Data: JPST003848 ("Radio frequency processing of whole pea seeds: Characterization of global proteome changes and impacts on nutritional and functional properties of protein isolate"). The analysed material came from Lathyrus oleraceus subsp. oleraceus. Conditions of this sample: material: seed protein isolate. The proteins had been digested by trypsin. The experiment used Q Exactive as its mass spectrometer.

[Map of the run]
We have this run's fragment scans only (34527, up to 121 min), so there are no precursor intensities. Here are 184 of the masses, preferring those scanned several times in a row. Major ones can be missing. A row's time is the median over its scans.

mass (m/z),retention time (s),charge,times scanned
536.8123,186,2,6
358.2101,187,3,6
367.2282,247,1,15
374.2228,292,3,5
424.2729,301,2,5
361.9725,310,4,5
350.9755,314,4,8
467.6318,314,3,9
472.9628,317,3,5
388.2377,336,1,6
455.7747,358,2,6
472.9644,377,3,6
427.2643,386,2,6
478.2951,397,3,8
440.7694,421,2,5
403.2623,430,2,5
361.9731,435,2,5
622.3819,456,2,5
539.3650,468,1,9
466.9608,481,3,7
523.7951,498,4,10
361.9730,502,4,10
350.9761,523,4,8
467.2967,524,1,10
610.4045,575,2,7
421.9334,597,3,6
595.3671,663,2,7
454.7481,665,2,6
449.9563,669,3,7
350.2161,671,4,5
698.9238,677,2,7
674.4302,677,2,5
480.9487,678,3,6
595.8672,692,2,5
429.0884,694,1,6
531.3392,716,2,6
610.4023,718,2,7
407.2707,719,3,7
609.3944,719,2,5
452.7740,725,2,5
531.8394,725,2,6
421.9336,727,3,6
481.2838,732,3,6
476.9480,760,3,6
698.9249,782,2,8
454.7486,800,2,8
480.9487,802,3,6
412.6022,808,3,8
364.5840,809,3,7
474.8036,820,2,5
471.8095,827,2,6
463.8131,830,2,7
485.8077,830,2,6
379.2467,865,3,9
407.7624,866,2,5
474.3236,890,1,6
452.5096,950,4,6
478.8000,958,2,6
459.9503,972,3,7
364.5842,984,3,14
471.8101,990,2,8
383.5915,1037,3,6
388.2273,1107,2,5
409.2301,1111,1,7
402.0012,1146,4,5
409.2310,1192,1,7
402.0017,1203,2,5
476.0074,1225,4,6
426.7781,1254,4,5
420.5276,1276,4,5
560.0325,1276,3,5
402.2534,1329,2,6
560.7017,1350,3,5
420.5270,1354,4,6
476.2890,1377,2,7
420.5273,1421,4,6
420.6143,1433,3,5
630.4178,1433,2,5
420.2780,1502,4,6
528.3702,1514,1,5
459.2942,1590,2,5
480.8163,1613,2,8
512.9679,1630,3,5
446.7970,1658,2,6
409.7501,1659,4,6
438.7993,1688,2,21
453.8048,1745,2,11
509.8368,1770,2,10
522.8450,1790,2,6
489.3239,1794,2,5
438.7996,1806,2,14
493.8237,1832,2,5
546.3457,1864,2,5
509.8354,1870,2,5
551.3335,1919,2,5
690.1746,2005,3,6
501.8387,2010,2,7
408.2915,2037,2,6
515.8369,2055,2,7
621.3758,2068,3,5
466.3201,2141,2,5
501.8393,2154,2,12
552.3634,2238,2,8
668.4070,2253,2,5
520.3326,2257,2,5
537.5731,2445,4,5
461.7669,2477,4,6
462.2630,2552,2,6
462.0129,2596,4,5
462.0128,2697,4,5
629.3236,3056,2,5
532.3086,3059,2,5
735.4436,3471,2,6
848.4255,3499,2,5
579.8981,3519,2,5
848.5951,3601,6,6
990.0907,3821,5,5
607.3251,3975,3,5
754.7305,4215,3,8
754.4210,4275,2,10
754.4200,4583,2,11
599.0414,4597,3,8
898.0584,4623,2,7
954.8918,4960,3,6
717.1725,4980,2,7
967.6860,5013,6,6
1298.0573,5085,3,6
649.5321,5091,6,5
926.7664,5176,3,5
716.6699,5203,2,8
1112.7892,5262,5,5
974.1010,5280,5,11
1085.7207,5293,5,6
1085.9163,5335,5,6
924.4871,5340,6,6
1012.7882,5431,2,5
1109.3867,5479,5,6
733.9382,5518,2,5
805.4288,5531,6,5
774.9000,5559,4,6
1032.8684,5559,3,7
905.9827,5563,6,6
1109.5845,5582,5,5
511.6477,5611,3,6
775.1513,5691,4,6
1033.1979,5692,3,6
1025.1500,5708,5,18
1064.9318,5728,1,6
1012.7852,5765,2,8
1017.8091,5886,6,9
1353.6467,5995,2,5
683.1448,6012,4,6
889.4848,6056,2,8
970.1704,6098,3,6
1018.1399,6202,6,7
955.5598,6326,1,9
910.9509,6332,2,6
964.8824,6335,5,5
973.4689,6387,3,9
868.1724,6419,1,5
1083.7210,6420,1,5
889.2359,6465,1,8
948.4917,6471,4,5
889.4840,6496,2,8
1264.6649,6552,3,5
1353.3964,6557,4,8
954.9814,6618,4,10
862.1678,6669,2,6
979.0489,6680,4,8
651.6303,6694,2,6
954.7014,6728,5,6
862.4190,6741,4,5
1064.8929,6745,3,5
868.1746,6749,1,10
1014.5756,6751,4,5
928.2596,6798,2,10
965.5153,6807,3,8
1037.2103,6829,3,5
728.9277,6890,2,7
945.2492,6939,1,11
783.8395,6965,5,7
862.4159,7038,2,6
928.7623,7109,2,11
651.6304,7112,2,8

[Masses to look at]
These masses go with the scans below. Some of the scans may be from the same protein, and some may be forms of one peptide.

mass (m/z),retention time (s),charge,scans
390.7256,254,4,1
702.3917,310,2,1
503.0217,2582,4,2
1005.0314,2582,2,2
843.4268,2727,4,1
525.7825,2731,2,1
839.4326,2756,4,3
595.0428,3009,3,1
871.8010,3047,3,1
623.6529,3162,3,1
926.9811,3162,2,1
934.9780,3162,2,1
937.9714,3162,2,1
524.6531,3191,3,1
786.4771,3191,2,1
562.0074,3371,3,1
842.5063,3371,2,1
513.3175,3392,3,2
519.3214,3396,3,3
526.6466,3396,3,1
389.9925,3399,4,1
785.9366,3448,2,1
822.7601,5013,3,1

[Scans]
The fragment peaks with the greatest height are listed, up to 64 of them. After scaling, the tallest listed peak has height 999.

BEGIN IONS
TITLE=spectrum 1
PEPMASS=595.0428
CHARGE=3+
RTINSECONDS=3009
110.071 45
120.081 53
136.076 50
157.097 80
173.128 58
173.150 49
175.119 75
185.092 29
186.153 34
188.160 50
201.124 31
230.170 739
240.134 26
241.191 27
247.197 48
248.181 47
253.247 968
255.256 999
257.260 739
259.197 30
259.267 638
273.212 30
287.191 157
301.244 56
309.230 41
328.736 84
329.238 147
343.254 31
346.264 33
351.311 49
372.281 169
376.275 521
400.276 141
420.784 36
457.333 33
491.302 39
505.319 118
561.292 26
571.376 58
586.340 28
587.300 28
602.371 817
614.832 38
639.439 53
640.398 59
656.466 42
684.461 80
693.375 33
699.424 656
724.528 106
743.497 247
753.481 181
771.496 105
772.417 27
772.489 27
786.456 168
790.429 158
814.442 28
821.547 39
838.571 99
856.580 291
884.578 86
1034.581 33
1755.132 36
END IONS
Matched peaks:
376.28	y1
505.32	y2
602.37	y3
699.42	y4
786.46	y5
457.33	b2
571.38	b4
684.46	b5
771.50	b6
884.58	b7
753.48	b6-H2O
656.47	a5
743.50	a6
856.58	a7
230.17	cleaved tag
Best match: VK[TMT6plex]GGLSIISPPEK[TMT6plex]
Confidence in the match: 0.99
Runners-up: none found

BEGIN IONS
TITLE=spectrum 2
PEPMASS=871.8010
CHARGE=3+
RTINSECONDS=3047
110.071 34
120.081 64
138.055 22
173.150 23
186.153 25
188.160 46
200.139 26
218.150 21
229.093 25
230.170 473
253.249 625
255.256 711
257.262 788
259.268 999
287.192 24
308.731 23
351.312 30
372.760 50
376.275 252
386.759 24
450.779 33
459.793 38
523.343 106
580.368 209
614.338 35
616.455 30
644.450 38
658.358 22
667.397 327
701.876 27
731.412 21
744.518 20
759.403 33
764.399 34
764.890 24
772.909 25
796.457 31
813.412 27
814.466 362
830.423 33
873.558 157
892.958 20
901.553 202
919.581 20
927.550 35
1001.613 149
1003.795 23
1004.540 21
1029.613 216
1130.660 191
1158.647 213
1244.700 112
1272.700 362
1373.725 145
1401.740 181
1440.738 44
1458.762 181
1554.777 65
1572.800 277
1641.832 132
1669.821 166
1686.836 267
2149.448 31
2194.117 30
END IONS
Matched peaks:
376.28	y1
523.34	y2
580.37	y3
667.40	y4
814.47	y5
927.55	y6
287.19	b1
644.45	b2
386.76	b3++
901.55	b4
1029.61	b5
1158.65	b6
1272.70	b7
1401.74	b8
1458.76	b9
1572.80	b10
1686.84	b11
796.46	y5-H2O
1440.74	b9-H2O
1554.78	b10-H2O
1669.82	b11-NH3
616.46	a2
744.52	a3
873.56	a4
1001.61	a5
1130.66	a6
1244.70	a7
229.09	internal NN
120.08	imm F
230.17	cleaved tag
Best match: [TMT6plex]-GK[TMT6plex]QEQENEGNNIFSGFK[TMT6plex]
Confidence in the match: 0.99
Runners-up: none found

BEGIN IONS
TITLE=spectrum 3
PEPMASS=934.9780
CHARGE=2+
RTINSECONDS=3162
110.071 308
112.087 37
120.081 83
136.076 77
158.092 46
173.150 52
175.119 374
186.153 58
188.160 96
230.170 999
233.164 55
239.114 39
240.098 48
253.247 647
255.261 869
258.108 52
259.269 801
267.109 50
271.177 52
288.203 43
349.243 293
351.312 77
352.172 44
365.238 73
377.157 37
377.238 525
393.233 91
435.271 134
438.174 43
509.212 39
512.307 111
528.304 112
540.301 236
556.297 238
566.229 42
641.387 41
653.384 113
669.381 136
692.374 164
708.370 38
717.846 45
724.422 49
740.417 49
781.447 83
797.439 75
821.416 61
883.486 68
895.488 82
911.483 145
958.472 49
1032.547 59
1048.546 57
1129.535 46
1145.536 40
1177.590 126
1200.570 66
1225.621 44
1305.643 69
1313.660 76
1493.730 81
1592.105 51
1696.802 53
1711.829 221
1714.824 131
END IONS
Matched peaks: no assignments
Best match: unidentified

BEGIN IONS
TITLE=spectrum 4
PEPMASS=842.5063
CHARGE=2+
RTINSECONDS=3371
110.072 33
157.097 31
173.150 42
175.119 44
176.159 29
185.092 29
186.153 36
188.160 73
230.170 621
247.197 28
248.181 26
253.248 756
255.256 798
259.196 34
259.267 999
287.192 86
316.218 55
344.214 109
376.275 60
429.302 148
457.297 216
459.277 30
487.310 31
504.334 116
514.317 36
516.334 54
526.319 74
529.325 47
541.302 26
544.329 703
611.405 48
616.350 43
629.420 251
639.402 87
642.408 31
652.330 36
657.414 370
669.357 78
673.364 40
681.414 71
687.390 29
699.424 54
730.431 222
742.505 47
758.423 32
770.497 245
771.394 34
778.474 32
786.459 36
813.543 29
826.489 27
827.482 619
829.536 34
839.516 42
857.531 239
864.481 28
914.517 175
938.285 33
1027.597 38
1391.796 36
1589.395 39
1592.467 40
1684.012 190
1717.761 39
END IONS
Matched peaks:
504.33	y2
730.43	y4
827.48	y5
914.52	y6
1027.60	y7
287.19	b1
344.21	b2
457.30	b3
544.33	b4
657.41	b5
770.50	b6
857.53	b7
487.31	y2-NH3
616.35	y3-NH3
526.32	b4-H2O
639.40	b5-H2O
839.52	b7-H2O
259.20	a1
316.22	a2
429.30	a3
516.33	a4
629.42	a5
742.51	a6
829.54	a7
1684.01	parent
157.10	internal SP-CO
185.09	internal SP
681.41	internal PPEK[TMT6plex]
230.17	cleaved tag
Best match: [TMT6plex]-GGLSIISPPEK[TMT6plex]Q
Confidence in the match: 0.99
Runners-up: none found

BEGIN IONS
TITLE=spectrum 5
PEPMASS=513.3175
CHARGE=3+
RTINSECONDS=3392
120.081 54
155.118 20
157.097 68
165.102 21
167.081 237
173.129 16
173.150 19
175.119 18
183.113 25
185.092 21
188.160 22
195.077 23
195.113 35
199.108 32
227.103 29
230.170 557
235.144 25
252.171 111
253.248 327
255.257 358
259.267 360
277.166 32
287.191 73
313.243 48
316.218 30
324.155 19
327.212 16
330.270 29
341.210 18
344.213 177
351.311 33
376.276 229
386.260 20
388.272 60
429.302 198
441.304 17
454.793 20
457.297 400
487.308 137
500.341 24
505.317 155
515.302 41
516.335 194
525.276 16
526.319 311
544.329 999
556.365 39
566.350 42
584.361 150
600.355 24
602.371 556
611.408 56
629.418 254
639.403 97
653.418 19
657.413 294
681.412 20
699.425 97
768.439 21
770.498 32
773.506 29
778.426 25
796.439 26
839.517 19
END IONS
Matched peaks: no assignments
Best match: no reliable match

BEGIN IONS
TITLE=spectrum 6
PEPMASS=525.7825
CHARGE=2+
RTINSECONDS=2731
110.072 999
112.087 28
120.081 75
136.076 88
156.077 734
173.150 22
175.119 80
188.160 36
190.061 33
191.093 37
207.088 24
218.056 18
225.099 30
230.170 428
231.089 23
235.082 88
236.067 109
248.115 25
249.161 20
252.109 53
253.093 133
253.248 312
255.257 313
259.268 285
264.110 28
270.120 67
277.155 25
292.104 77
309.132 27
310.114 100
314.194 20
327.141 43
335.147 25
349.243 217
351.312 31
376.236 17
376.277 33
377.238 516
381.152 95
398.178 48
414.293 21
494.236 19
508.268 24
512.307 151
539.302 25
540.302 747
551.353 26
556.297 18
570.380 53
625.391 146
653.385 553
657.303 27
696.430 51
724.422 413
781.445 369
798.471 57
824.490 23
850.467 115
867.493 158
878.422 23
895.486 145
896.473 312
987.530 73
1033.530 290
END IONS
Matched peaks:
156.08	y1
270.12	y2
327.14	y3
398.18	y4
377.24	b1
540.30	b2
653.39	b3
724.42	b4
781.45	b5
895.49	b6
252.11	y2-H2O
253.09	y2-NH3
309.13	y3-H2O
310.11	y3-NH3
381.15	y4-NH3
494.24	y5-NH3
657.30	y6-NH3
349.24	a1
512.31	a2
625.39	a3
696.43	a4
867.49	a6
249.16	internal YL-CO
277.16	internal YL
110.07	imm H
120.08	imm F
136.08	imm Y
230.17	cleaved tag
Best match: [TMT6plex]-FYLAGNH
Confidence in the match: 0.99
Runners-up: none found

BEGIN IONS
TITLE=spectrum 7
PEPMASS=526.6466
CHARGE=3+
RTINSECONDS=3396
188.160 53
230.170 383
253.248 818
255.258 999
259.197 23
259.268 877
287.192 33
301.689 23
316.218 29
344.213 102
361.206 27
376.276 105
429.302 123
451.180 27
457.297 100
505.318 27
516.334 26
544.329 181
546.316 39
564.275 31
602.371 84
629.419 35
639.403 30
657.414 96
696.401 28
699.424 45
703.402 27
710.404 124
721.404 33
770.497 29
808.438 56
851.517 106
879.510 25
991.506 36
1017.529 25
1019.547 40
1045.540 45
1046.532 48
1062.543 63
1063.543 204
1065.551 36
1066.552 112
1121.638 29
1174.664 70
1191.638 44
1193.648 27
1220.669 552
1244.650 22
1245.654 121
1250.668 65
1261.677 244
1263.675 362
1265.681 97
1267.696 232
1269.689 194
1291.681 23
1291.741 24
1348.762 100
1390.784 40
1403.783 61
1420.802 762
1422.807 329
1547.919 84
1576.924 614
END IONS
Matched peaks: no assignments
Best match: unknown

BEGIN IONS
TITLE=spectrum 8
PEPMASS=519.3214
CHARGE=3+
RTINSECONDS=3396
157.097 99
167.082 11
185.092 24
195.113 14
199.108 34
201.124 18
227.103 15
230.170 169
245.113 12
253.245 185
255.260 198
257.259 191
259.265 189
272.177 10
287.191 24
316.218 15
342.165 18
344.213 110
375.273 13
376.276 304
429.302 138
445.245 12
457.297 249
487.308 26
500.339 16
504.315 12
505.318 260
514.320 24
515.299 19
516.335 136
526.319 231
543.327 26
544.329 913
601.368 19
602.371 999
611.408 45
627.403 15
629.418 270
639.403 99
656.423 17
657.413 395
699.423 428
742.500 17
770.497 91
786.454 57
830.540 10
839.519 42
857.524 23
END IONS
Against scan 4, the neutral mass is about 128.06 Da lighter. Recurring here: that scan's b1, b2, b3, b4, b5, b6 and b7. Shifted by that mass: that scan's y2 to 376.28 (y1 here), y4 to 602.37 (y3 here), y5 to 699.42 (y4 here), y6 to 786.45 (y5 here).
Matched peaks:
376.28	y1
505.32	y2
602.37	y3
699.42	y4
786.45	y5
287.19	b1
344.21	b2
457.30	b3
544.33	b4
657.41	b5
770.50	b6
857.52	b7
487.31	y2-H2O
526.32	b4-H2O
639.40	b5-H2O
839.52	b7-H2O
316.22	a2
429.30	a3
516.34	a4
629.42	a5
742.50	a6
157.10	internal SP-CO
167.08	internal SP-H2O
185.09	internal SP
195.11	internal PP
199.11	internal PE-CO
201.12	internal LS
227.10	internal PE
230.17	cleaved tag
Best match: [TMT6plex]-GGLSIISPPEK[TMT6plex]
Confidence in the match: 0.99
Runners-up: none found

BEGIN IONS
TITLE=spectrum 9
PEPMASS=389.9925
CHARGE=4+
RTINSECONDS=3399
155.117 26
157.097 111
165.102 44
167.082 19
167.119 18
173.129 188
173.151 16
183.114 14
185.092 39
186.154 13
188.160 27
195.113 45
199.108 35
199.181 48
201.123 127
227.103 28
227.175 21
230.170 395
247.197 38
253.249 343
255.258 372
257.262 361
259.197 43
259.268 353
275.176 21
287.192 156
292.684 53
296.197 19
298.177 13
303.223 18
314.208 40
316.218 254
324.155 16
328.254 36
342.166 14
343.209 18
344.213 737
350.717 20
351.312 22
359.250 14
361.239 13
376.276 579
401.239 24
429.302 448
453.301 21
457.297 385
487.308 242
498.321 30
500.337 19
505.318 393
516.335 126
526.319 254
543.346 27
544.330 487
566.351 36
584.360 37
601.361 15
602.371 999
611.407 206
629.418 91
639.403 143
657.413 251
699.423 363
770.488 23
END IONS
Matched peaks:
376.28	y1
505.32	y2
602.37	y3
699.42	y4
287.19	b1
344.21	b2
457.30	b3
544.33	b4
657.41	b5
359.25	y1-NH3
487.31	y2-H2O
584.36	y3-H2O
292.68	y3-H2O++
526.32	b4-H2O
639.40	b5-H2O
259.20	a1
316.22	a2
429.30	a3
516.34	a4
629.42	a5
157.10	internal SP-CO
167.08	internal SP-H2O
167.12	internal PP-CO
173.13	internal LS-CO
183.11	internal LS-H2O
185.09	internal SP
195.11	internal PP
199.11	internal PE-CO
199.18	internal II-CO
201.12	internal LS
227.10	internal PE
227.18	internal II
296.20	internal LSI-H2O
298.18	internal ISP
314.21	internal LSI
324.16	internal PPE
401.24	internal SIIS
230.17	cleaved tag
Best match: [TMT6plex]-GGLSIISPPEK[TMT6plex] with an M+1 precursor
Confidence in the match: 0.99
Runners-up: none found

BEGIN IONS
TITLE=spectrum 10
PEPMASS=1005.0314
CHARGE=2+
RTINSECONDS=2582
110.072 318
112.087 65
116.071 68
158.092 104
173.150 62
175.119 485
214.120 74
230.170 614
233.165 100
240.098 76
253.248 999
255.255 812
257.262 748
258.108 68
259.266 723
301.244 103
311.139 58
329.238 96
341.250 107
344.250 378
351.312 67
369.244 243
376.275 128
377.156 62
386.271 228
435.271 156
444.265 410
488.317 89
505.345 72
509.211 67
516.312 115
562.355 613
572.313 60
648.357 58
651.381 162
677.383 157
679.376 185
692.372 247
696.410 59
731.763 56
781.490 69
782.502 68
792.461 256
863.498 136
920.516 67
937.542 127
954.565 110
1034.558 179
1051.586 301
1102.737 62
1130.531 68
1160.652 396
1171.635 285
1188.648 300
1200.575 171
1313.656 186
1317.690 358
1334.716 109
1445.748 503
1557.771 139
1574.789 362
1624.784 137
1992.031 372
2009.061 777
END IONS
Matched peaks:
175.12	y1
435.27	y3
692.37	y5
1200.58	y10
1313.66	y11
386.27	b1
937.54	b6
1051.59	b7
1188.65	b8
1317.69	b9
1445.75	b10
1574.79	b11
158.09	y1-NH3
516.31	b2-NH3
679.38	b3-NH3
792.46	b4-NH3
863.50	b5-NH3
920.52	b6-NH3
1034.56	b7-NH3
1557.77	b11-NH3
505.35	a2
1160.65	a8
2009.06	parent
509.21	internal NHEQ
110.07	imm H
112.09	imm R-NH3
230.17	cleaved tag
Best match: [TMT6plex]-RFYLAGNHEQEFLR
Confidence in the match: 0.99
Runners-up: none found

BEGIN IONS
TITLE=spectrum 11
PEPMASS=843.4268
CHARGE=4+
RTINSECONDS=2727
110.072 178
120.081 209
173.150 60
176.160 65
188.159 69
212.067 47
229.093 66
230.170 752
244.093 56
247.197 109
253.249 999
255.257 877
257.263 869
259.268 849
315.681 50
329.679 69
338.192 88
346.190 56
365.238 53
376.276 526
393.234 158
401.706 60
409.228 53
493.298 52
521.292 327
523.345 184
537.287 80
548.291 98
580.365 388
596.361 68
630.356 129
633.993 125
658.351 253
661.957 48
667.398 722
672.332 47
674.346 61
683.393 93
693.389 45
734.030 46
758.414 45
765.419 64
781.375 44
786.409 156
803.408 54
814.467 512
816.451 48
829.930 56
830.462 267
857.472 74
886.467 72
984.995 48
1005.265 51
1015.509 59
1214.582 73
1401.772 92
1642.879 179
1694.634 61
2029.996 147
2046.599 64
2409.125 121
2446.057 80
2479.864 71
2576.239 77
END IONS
Matched peaks: no assignments
Best match: unassigned

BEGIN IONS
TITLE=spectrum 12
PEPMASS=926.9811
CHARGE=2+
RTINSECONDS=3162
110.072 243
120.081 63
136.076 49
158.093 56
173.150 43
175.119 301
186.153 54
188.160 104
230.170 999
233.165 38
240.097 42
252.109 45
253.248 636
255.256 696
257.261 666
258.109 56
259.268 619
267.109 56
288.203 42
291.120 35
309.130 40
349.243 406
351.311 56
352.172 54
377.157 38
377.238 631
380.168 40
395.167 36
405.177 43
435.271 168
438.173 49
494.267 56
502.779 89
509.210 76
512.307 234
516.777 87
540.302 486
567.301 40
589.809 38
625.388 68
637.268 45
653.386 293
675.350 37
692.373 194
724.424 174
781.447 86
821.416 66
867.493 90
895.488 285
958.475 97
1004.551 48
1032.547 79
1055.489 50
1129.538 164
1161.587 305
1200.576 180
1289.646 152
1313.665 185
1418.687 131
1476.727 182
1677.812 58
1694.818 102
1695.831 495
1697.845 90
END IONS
Against scan 10, the neutral mass is about 156.10 Da lighter. Recurring here: that scan's y1, y3, y5, y10 and y11. Moved by the same mass: that scan's b6 to 781.45 (b5 here), b7 to 895.49 (b6 here), b8 to 1032.55 (b7 here), b9 to 1161.59 (b8 here), b10 to 1289.65 (b9 here).
Matched peaks:
175.12	y1
288.20	y2
435.27	y3
692.37	y5
821.42	y6
958.48	y7
1129.54	y9
1200.58	y10
1313.67	y11
1476.73	y12
377.24	b1
540.30	b2
653.39	b3
724.42	b4
781.45	b5
895.49	b6
1032.55	b7
516.78	b7++
1161.59	b8
1289.65	b9
1418.69	b10
158.09	y1-NH3
675.35	y5-NH3
1055.49	y8-NH3
349.24	a1
512.31	a2
625.39	a3
867.49	a6
1004.55	a7
240.10	internal EQ-H2O
252.11	internal NH
258.11	internal EQ
267.11	internal HE
309.13	internal GNH
377.16	internal HEQ-H2O
380.17	internal AGNH
395.17	internal HEQ
405.18	internal QEF
438.17	internal GNHE
509.21	internal NHEQ
110.07	imm H
120.08	imm F
136.08	imm Y
230.17	cleaved tag
Best match: [TMT6plex]-FYLAGNHEQEFLR
Confidence in the match: 0.99
Runners-up: none found

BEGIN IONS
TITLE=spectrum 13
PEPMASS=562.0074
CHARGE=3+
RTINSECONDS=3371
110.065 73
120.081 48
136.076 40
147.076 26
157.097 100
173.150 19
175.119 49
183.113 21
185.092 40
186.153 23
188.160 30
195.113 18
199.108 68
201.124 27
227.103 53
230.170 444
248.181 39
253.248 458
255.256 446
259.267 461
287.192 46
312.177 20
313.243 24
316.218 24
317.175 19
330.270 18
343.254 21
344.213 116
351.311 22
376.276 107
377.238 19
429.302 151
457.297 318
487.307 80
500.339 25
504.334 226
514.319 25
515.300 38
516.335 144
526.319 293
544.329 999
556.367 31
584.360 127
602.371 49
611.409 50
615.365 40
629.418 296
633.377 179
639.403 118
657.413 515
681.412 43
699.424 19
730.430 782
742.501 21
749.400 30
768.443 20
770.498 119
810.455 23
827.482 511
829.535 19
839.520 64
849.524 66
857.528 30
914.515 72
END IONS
The same neutral mass as scan 4, at another charge and at about the same time. Shared peaks include scan 4's b4, b5, b6, b7, y2, y4, y5 and y6.
Matched peaks:
147.08	y1
504.33	y2
633.38	y3
730.43	y4
827.48	y5
914.52	y6
287.19	b1
344.21	b2
457.30	b3
544.33	b4
657.41	b5
770.50	b6
857.53	b7
487.31	y2-NH3
615.37	y3-H2O
810.46	y5-NH3
526.32	b4-H2O
639.40	b5-H2O
839.52	b7-H2O
316.22	a2
429.30	a3
516.34	a4
629.42	a5
742.50	a6
829.54	a7
157.10	internal SP-CO
183.11	internal LS-H2O
185.09	internal SP
195.11	internal PP
199.11	internal PE-CO
201.12	internal LS
227.10	internal PE
584.36	internal PEK[TMT6plex]
681.41	internal PPEK[TMT6plex]
230.17	cleaved tag
Best match: [TMT6plex]-GGLSIISPPEK[TMT6plex]Q
Confidence in the match: 0.99
Runners-up: none found

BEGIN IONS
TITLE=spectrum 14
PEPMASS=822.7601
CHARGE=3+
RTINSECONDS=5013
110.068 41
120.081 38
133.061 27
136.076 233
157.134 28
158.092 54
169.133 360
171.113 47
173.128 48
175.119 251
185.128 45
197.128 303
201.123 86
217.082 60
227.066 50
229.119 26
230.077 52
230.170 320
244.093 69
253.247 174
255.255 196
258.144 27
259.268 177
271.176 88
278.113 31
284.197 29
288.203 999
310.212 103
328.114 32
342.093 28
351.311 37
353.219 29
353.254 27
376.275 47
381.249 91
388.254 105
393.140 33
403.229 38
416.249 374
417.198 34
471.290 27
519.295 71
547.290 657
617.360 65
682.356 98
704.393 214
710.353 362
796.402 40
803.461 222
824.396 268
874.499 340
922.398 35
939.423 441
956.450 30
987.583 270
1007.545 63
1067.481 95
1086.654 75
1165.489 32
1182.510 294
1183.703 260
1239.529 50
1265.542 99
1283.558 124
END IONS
Matched peaks:
175.12	y1
288.20	y2
403.23	y3
617.36	y5
704.39	y6
803.46	y7
874.50	y8
987.58	y9
1086.65	y10
1183.70	y11
416.25	b1
547.29	b2
710.35	b3
824.40	b4
939.42	b5
1067.48	b6
1182.51	b7
1283.56	b8
158.09	y1-NH3
271.18	y2-NH3
922.40	b5-NH3
1165.49	b7-NH3
1265.54	b8-H2O
388.25	a1
519.30	a2
682.36	a3
796.40	a4
157.13	internal IA-CO
169.13	internal PV-CO
171.11	internal AV
173.13	internal SL-CO
185.13	internal IA
197.13	internal PV
201.12	internal SL
217.08	internal DT
229.12	internal DI
230.08	internal ND
244.09	internal DQ
258.14	internal AVS
278.11	internal YN
284.20	internal VIA
310.21	internal PVI
381.25	internal PVIA
393.14	internal YND
417.20	internal SLTD
136.08	imm Y
230.17	cleaved tag
Best match: [TMT6plex]-WMYNDQDTPVIAVSLTDIR
Confidence in the match: 0.99
Runners-up: none found

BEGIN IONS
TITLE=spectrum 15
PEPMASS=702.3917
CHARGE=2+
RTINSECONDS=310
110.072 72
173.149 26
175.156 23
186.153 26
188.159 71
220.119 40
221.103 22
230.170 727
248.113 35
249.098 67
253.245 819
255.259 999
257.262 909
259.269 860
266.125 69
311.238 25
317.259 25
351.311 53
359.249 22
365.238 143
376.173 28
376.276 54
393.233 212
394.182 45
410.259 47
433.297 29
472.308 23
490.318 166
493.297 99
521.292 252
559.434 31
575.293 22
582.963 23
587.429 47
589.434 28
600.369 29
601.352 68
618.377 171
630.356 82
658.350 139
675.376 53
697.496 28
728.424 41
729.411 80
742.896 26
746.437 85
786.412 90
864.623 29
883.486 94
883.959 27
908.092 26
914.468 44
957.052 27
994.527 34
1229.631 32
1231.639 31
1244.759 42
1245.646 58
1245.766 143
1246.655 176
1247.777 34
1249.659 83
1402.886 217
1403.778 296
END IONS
Matched peaks:
376.28	y1
433.30	y2
490.32	y3
618.38	y4
746.44	y5
883.49	y6
393.23	b1
521.29	b2
658.35	b3
786.41	b4
914.47	b5
359.25	y1-NH3
472.31	y3-H2O
600.37	y4-H2O
601.35	y4-NH3
729.41	y5-NH3
994.53	y7-NH3
365.24	a1
493.30	a2
630.36	a3
1403.78	parent
394.18	internal QHQ
110.07	imm H
230.17	cleaved tag
Best match: [TMT6plex]-YQHQQGGK[TMT6plex]
Confidence in the match: 0.99
Runners-up: none found

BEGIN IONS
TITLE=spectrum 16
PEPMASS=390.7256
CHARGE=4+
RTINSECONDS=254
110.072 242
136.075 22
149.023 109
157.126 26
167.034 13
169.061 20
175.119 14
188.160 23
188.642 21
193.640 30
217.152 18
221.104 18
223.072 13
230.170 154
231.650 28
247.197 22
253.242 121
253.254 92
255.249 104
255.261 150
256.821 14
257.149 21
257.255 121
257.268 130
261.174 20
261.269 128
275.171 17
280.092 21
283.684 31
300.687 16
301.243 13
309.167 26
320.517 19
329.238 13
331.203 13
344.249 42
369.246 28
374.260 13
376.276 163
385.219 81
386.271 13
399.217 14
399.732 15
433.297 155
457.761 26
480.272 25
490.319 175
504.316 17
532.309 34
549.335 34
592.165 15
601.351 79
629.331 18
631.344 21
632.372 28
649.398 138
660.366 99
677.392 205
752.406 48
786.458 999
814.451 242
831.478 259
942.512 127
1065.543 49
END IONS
Against scan 15, this peptide measures about 156.10 Da heavier. Recurring here: that scan's y1, y2 and y3. Moved by the same mass: scan 15's b1 to 549.34 (b2 here), b2 to 677.39 (b3 here), b3 to 814.45 (b4 here), b4 to 942.51 (b5 here).
Matched peaks:
376.28	y1
188.64	y1++
433.30	y2
217.15	y2++
490.32	y3
386.27	b1
193.64	b1++
549.34	b2
275.17	b2++
677.39	b3
814.45	b4
942.51	b5
601.35	y4-NH3
532.31	b2-NH3
660.37	b3-NH3
399.22	b4-NH3++
649.40	a3
786.46	a4
110.07	imm H
136.08	imm Y
230.17	cleaved tag
Best match: [TMT6plex]-RYQHQQGGK[TMT6plex]
Confidence in the match: 0.99
Runners-up: none found

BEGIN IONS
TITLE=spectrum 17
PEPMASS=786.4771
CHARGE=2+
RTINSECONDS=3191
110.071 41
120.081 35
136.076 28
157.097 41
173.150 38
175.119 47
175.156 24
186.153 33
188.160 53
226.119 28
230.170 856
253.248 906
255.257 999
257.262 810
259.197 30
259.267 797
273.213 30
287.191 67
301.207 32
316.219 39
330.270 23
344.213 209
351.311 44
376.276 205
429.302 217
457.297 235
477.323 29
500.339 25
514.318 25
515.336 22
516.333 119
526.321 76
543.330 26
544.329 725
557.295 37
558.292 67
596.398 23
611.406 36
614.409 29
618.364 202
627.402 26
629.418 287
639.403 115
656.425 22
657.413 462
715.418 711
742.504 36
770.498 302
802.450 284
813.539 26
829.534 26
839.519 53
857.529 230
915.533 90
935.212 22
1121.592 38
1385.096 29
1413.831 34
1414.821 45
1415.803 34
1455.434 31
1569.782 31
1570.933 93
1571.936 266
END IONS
Compared with scan 8, the neutral mass is about 16.00 Da heavier. Recurring here: that scan's b1, b2, b3, b4, b5, b6, b7 and y1. Moved by the same mass: that scan's y3 to 618.36, y4 to 715.42, y5 to 802.45.
Matched peaks:
376.28	y1
618.36	y3
715.42	y4
802.45	y5
915.53	y6
287.19	b1
344.21	b2
457.30	b3
544.33	b4
657.41	b5
770.50	b6
857.53	b7
526.32	b4-H2O
639.40	b5-H2O
839.52	b7-H2O
259.20	a1
316.22	a2
429.30	a3
516.33	a4
629.42	a5
742.50	a6
829.53	a7
1571.94	parent
230.17	cleaved tag
Best match: [TMT6plex]-GGLSIISPP[Oxidation]EK[TMT6plex]
Confidence in the match: 0.75
Runners-up: none found

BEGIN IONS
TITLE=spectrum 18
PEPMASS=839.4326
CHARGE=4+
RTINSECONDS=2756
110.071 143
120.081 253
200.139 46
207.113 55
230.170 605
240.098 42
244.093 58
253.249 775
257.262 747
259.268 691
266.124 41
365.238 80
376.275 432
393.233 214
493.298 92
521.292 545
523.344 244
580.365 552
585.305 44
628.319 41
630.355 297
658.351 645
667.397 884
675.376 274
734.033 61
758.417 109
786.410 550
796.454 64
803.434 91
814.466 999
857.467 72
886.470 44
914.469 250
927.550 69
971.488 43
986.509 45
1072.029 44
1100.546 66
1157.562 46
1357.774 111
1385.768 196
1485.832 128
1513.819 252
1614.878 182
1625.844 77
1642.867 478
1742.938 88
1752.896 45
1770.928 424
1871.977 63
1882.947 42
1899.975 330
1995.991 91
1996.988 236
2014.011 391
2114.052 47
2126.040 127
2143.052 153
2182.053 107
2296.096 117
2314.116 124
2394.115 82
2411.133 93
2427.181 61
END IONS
Compared with scan 2, this peptide measures about 741.32 Da heavier. The peaks in common include scan 2's y1, y2, y3, y4, y5 and y6. Moved by the same mass: that scan's b2 to 1385.77 (b8 here), b4 to 1642.87 (b10 here), b5 to 1770.93 (b11 here), b6 to 1899.98 (b12 here), b7 to 2014.01 (b13 here).
Matched peaks:
376.28	y1
523.34	y2
580.37	y3
667.40	y4
814.47	y5
927.55	y6
393.23	b1
521.29	b2
658.35	b3
786.41	b4
914.47	b5
971.49	b6
1385.77	b8
1513.82	b9
1642.87	b10
1770.93	b11
1899.98	b12
2014.01	b13
2143.05	b14
1072.03	b14++
1100.55	b15++
734.03	b15+++
2314.12	b16
1157.56	b16++
796.45	y5-H2O
1625.84	b10-NH3
1882.95	b12-NH3
1995.99	b13-H2O
1996.99	b13-NH3
2126.04	b14-NH3
2182.05	b15-H2O
2296.10	b16-H2O
2411.13	b17-NH3
365.24	a1
493.30	a2
630.36	a3
758.42	a4
886.47	a5
1357.77	a8
1485.83	a9
1614.88	a10
1742.94	a11
1871.98	a12
244.09	internal EN
266.12	internal QH
110.07	imm H
120.08	imm F
230.17	cleaved tag
Best match: [TMT6plex]-YQHQQGGK[TMT6plex]QEQENEGNNIFSGFK[TMT6plex]
Confidence in the match: 0.99
Runners-up: none found

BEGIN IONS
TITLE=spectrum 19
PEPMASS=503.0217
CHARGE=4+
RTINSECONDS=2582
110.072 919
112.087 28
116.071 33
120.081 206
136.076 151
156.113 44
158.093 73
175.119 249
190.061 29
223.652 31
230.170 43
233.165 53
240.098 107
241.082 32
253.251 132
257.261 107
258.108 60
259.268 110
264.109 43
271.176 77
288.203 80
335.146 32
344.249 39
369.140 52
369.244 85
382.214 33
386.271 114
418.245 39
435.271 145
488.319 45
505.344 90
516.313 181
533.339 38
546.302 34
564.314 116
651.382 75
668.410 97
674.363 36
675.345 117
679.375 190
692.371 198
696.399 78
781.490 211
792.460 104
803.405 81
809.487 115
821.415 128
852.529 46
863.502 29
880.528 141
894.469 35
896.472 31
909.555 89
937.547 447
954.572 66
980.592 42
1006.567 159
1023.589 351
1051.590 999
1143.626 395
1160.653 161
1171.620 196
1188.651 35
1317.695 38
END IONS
Same neutral mass as scan 10, in a different charge state and at about the same time. Recurring here: that scan's b1, b6, b7, b8, b9, y1, y3 and y5.
Matched peaks:
175.12	y1
288.20	y2
435.27	y3
564.31	y4
692.37	y5
821.42	y6
386.27	b1
533.34	b2
696.40	b3
809.49	b4
880.53	b5
937.55	b6
1051.59	b7
1188.65	b8
1317.70	b9
158.09	y1-NH3
271.18	y2-NH3
418.25	y3-NH3
546.30	y4-H2O
674.36	y5-H2O
675.35	y5-NH3
803.41	y6-H2O
516.31	b2-NH3
679.38	b3-NH3
792.46	b4-NH3
863.50	b5-NH3
1171.62	b8-NH3
505.34	a2
668.41	a3
781.49	a4
852.53	a5
909.56	a6
1023.59	a7
1160.65	a8
240.10	internal EQ-H2O
258.11	internal EQ
110.07	imm H
112.09	imm R-NH3
120.08	imm F
136.08	imm Y
230.17	cleaved tag
Best match: [TMT6plex]-RFYLAGNHEQEFLR
Confidence in the match: 0.99
Runners-up: none found

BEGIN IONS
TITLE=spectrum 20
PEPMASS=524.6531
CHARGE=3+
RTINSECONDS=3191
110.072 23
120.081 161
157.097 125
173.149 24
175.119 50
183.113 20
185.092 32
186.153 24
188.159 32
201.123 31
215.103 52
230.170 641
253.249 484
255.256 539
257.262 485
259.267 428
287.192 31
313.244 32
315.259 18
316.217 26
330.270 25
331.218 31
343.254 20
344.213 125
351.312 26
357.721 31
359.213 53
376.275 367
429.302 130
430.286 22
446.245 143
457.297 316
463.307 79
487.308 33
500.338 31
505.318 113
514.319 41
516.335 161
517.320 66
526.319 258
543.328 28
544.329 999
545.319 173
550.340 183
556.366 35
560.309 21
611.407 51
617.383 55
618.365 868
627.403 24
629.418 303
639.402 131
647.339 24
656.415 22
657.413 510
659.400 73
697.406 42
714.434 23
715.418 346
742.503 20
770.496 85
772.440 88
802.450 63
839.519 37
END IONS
Compared with scan 8, the neutral mass is about 16.00 Da heavier. The peaks in common include that scan's b1, b2, b3, b4, b5, b6, y1 and y2. Moved by the same mass: that scan's y3 to 618.37, y4 to 715.42, y5 to 802.45.
Matched peaks:
376.28	y1
505.32	y2
618.37	y3
715.42	y4
802.45	y5
287.19	b1
344.21	b2
457.30	b3
544.33	b4
657.41	b5
770.50	b6
487.31	y2-H2O
697.41	y4-H2O
526.32	b4-H2O
639.40	b5-H2O
839.52	b7-H2O
316.22	a2
429.30	a3
516.34	a4
629.42	a5
742.50	a6
157.10	internal SP-CO
183.11	internal LS-H2O
185.09	internal SP
201.12	internal LS
230.17	cleaved tag
Best match: [TMT6plex]-GGLSIISPP[Oxidation]EK[TMT6plex]
Confidence in the match: 0.75
Runners-up: none found

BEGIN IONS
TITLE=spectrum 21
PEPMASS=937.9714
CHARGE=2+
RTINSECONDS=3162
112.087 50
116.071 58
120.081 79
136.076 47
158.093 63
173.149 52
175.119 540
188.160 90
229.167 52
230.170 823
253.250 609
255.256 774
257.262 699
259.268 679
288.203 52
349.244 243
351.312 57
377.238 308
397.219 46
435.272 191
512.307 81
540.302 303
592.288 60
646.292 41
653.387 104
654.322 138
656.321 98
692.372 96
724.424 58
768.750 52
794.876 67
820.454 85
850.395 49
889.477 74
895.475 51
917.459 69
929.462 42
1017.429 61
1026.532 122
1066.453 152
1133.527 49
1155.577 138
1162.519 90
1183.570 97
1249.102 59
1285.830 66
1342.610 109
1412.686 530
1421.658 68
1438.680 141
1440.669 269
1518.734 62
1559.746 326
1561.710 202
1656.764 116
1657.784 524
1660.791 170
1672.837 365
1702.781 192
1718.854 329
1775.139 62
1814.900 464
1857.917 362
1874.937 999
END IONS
Compared with scan 12, this peptide measures about 21.98 Da heavier. Recurring here: scan 12's b1, b2, b3, b4, y1, y2, y3 and y5. Shifted by that mass: that scan's b8 to 1183.57, b10 to 1440.67.
Matched peaks:
175.12	y1
288.20	y2
435.27	y3
692.37	y5
377.24	b1
540.30	b2
653.39	b3
724.42	b4
1183.57	b8
592.29	b8++
656.32	b9++
1440.67	b10
158.09	y1-NH3
349.24	a1
512.31	a2
1155.58	a8
1412.69	a10
929.46	parent-NH3++
1874.94	parent
112.09	imm R-NH3
120.08	imm F
136.08	imm Y
230.17	cleaved tag
Best match: [TMT6plex]-FYLAGNHEQEFLR, carrying a sodium ion in place of a proton (+21.982 Da) at an undetermined site
Confidence in the match: 0.90
Runners-up: none found

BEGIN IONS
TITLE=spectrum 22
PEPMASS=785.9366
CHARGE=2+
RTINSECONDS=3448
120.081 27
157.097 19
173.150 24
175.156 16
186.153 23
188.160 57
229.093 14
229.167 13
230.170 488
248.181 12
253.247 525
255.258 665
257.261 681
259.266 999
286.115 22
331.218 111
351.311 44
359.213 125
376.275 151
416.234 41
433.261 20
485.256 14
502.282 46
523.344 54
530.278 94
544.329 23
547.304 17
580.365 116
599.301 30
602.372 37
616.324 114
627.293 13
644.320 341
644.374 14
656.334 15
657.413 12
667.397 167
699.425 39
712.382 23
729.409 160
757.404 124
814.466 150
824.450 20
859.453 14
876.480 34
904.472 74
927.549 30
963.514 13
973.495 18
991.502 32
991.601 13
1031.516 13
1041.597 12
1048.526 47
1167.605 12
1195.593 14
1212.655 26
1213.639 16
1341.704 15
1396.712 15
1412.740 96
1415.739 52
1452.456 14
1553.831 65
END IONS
Relative to scan 2, the neutral mass is about 1042.52 Da lighter. Recurring here: scan 2's y1, y2, y3, y4, y5 and y6. Moved by the same mass: scan 2's b8 to 359.21 (b1 here), b9 to 416.23 (b2 here), b10 to 530.28 (b3 here), b11 to 644.32 (b4 here).
Matched peaks:
376.28	y1
523.34	y2
580.37	y3
667.40	y4
814.47	y5
927.55	y6
1041.60	y7
1212.66	y9
359.21	b1
416.23	b2
530.28	b3
644.32	b4
757.40	b5
904.47	b6
991.50	b7
1048.53	b8
1195.59	b9
627.29	b4-NH3
973.50	b7-H2O
331.22	a1
502.28	a3
616.32	a4
729.41	a5
876.48	a6
963.51	a7
1167.61	a9
286.12	internal GNN
120.08	imm F
230.17	cleaved tag
Best match: [TMT6plex]-EGNNIFSGFK[TMT6plex]
Confidence in the match: 0.99
Runners-up: none found

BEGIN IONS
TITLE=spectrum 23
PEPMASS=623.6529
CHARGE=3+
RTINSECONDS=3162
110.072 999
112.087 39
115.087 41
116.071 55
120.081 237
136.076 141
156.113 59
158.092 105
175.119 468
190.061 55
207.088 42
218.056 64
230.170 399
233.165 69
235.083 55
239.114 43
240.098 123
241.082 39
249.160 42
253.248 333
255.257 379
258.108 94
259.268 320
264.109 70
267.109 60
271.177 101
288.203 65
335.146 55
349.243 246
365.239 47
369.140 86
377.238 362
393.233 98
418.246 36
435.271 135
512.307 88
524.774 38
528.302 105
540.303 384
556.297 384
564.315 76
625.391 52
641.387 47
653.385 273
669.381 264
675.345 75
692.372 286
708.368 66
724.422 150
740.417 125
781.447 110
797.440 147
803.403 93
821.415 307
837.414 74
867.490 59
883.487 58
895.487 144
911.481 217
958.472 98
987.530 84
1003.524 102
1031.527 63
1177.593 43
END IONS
Matched peaks: no assignments
Best match: not identified

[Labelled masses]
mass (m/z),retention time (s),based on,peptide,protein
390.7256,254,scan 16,[TMT6plex]-RYQHQQGGK[TMT6plex],LEGA2
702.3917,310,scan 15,[TMT6plex]-YQHQQGGK[TMT6plex],LEGA2 (or a close relative)
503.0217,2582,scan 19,[TMT6plex]-RFYLAGNHEQEFLR,LEGA2
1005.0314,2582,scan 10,[TMT6plex]-RFYLAGNHEQEFLR,LEGA2
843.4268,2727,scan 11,unknown,-
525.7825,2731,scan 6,[TMT6plex]-FYLAGNH,LEGA2 (or a close relative)
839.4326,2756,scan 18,[TMT6plex]-YQHQQGGK[TMT6plex]QEQENEGNNIFSGFK[TMT6plex],LEGA2 (or a close relative)
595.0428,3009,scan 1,VK[TMT6plex]GGLSIISPPEK[TMT6plex],LEGA2 (or a close relative)
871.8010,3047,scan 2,[TMT6plex]-GK[TMT6plex]QEQENEGNNIFSGFK[TMT6plex],LEGA2 (or a close relative)
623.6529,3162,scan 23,unknown,-
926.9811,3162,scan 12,[TMT6plex]-FYLAGNHEQEFLR,LEGA2
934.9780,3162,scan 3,unknown,-
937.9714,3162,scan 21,"[TMT6plex]-FYLAGNHEQEFLR and a sodium ion in place of a proton (+21.982 Da), position not fixed by the fragments",LEGA2
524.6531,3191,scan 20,[TMT6plex]-GGLSIISPP[Oxidation]EK[TMT6plex] (uncertain),"LEGA2 (or a close relative), if the peptide is right"
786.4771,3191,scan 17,[TMT6plex]-GGLSIISPP[Oxidation]EK[TMT6plex] (uncertain),"LEGA2 (or a close relative), if the peptide is right"
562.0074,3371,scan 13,[TMT6plex]-GGLSIISPPEK[TMT6plex]Q,LEGA2 (or a close relative)
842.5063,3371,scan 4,[TMT6plex]-GGLSIISPPEK[TMT6plex]Q,LEGA2 (or a close relative)
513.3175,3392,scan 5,unknown,-
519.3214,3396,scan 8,[TMT6plex]-GGLSIISPPEK[TMT6plex],LEGA2 (or a close relative)
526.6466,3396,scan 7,unknown,-
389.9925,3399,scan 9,[TMT6plex]-GGLSIISPPEK[TMT6plex] with an M+1 precursor,LEGA2 (or a close relative)
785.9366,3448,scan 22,[TMT6plex]-EGNNIFSGFK[TMT6plex],LEGA2 (or a close relative)
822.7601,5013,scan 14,[TMT6plex]-WMYNDQDTPVIAVSLTDIR,LEGA2 (or a close relative)

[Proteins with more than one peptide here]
- Scans 1, 2, 4, 6, 8, 9, 10, 12, 13, 14, 15, 16, 18, 19, 21 and 22: 12 peptides of Legumin A2 (LEGA2, P15838). These scans cover residues 151-169, 181-217 and 250-263 of its 520 residues. 9 of the peptides could also come from a close relative. Scans 17 and 20 may belong here too.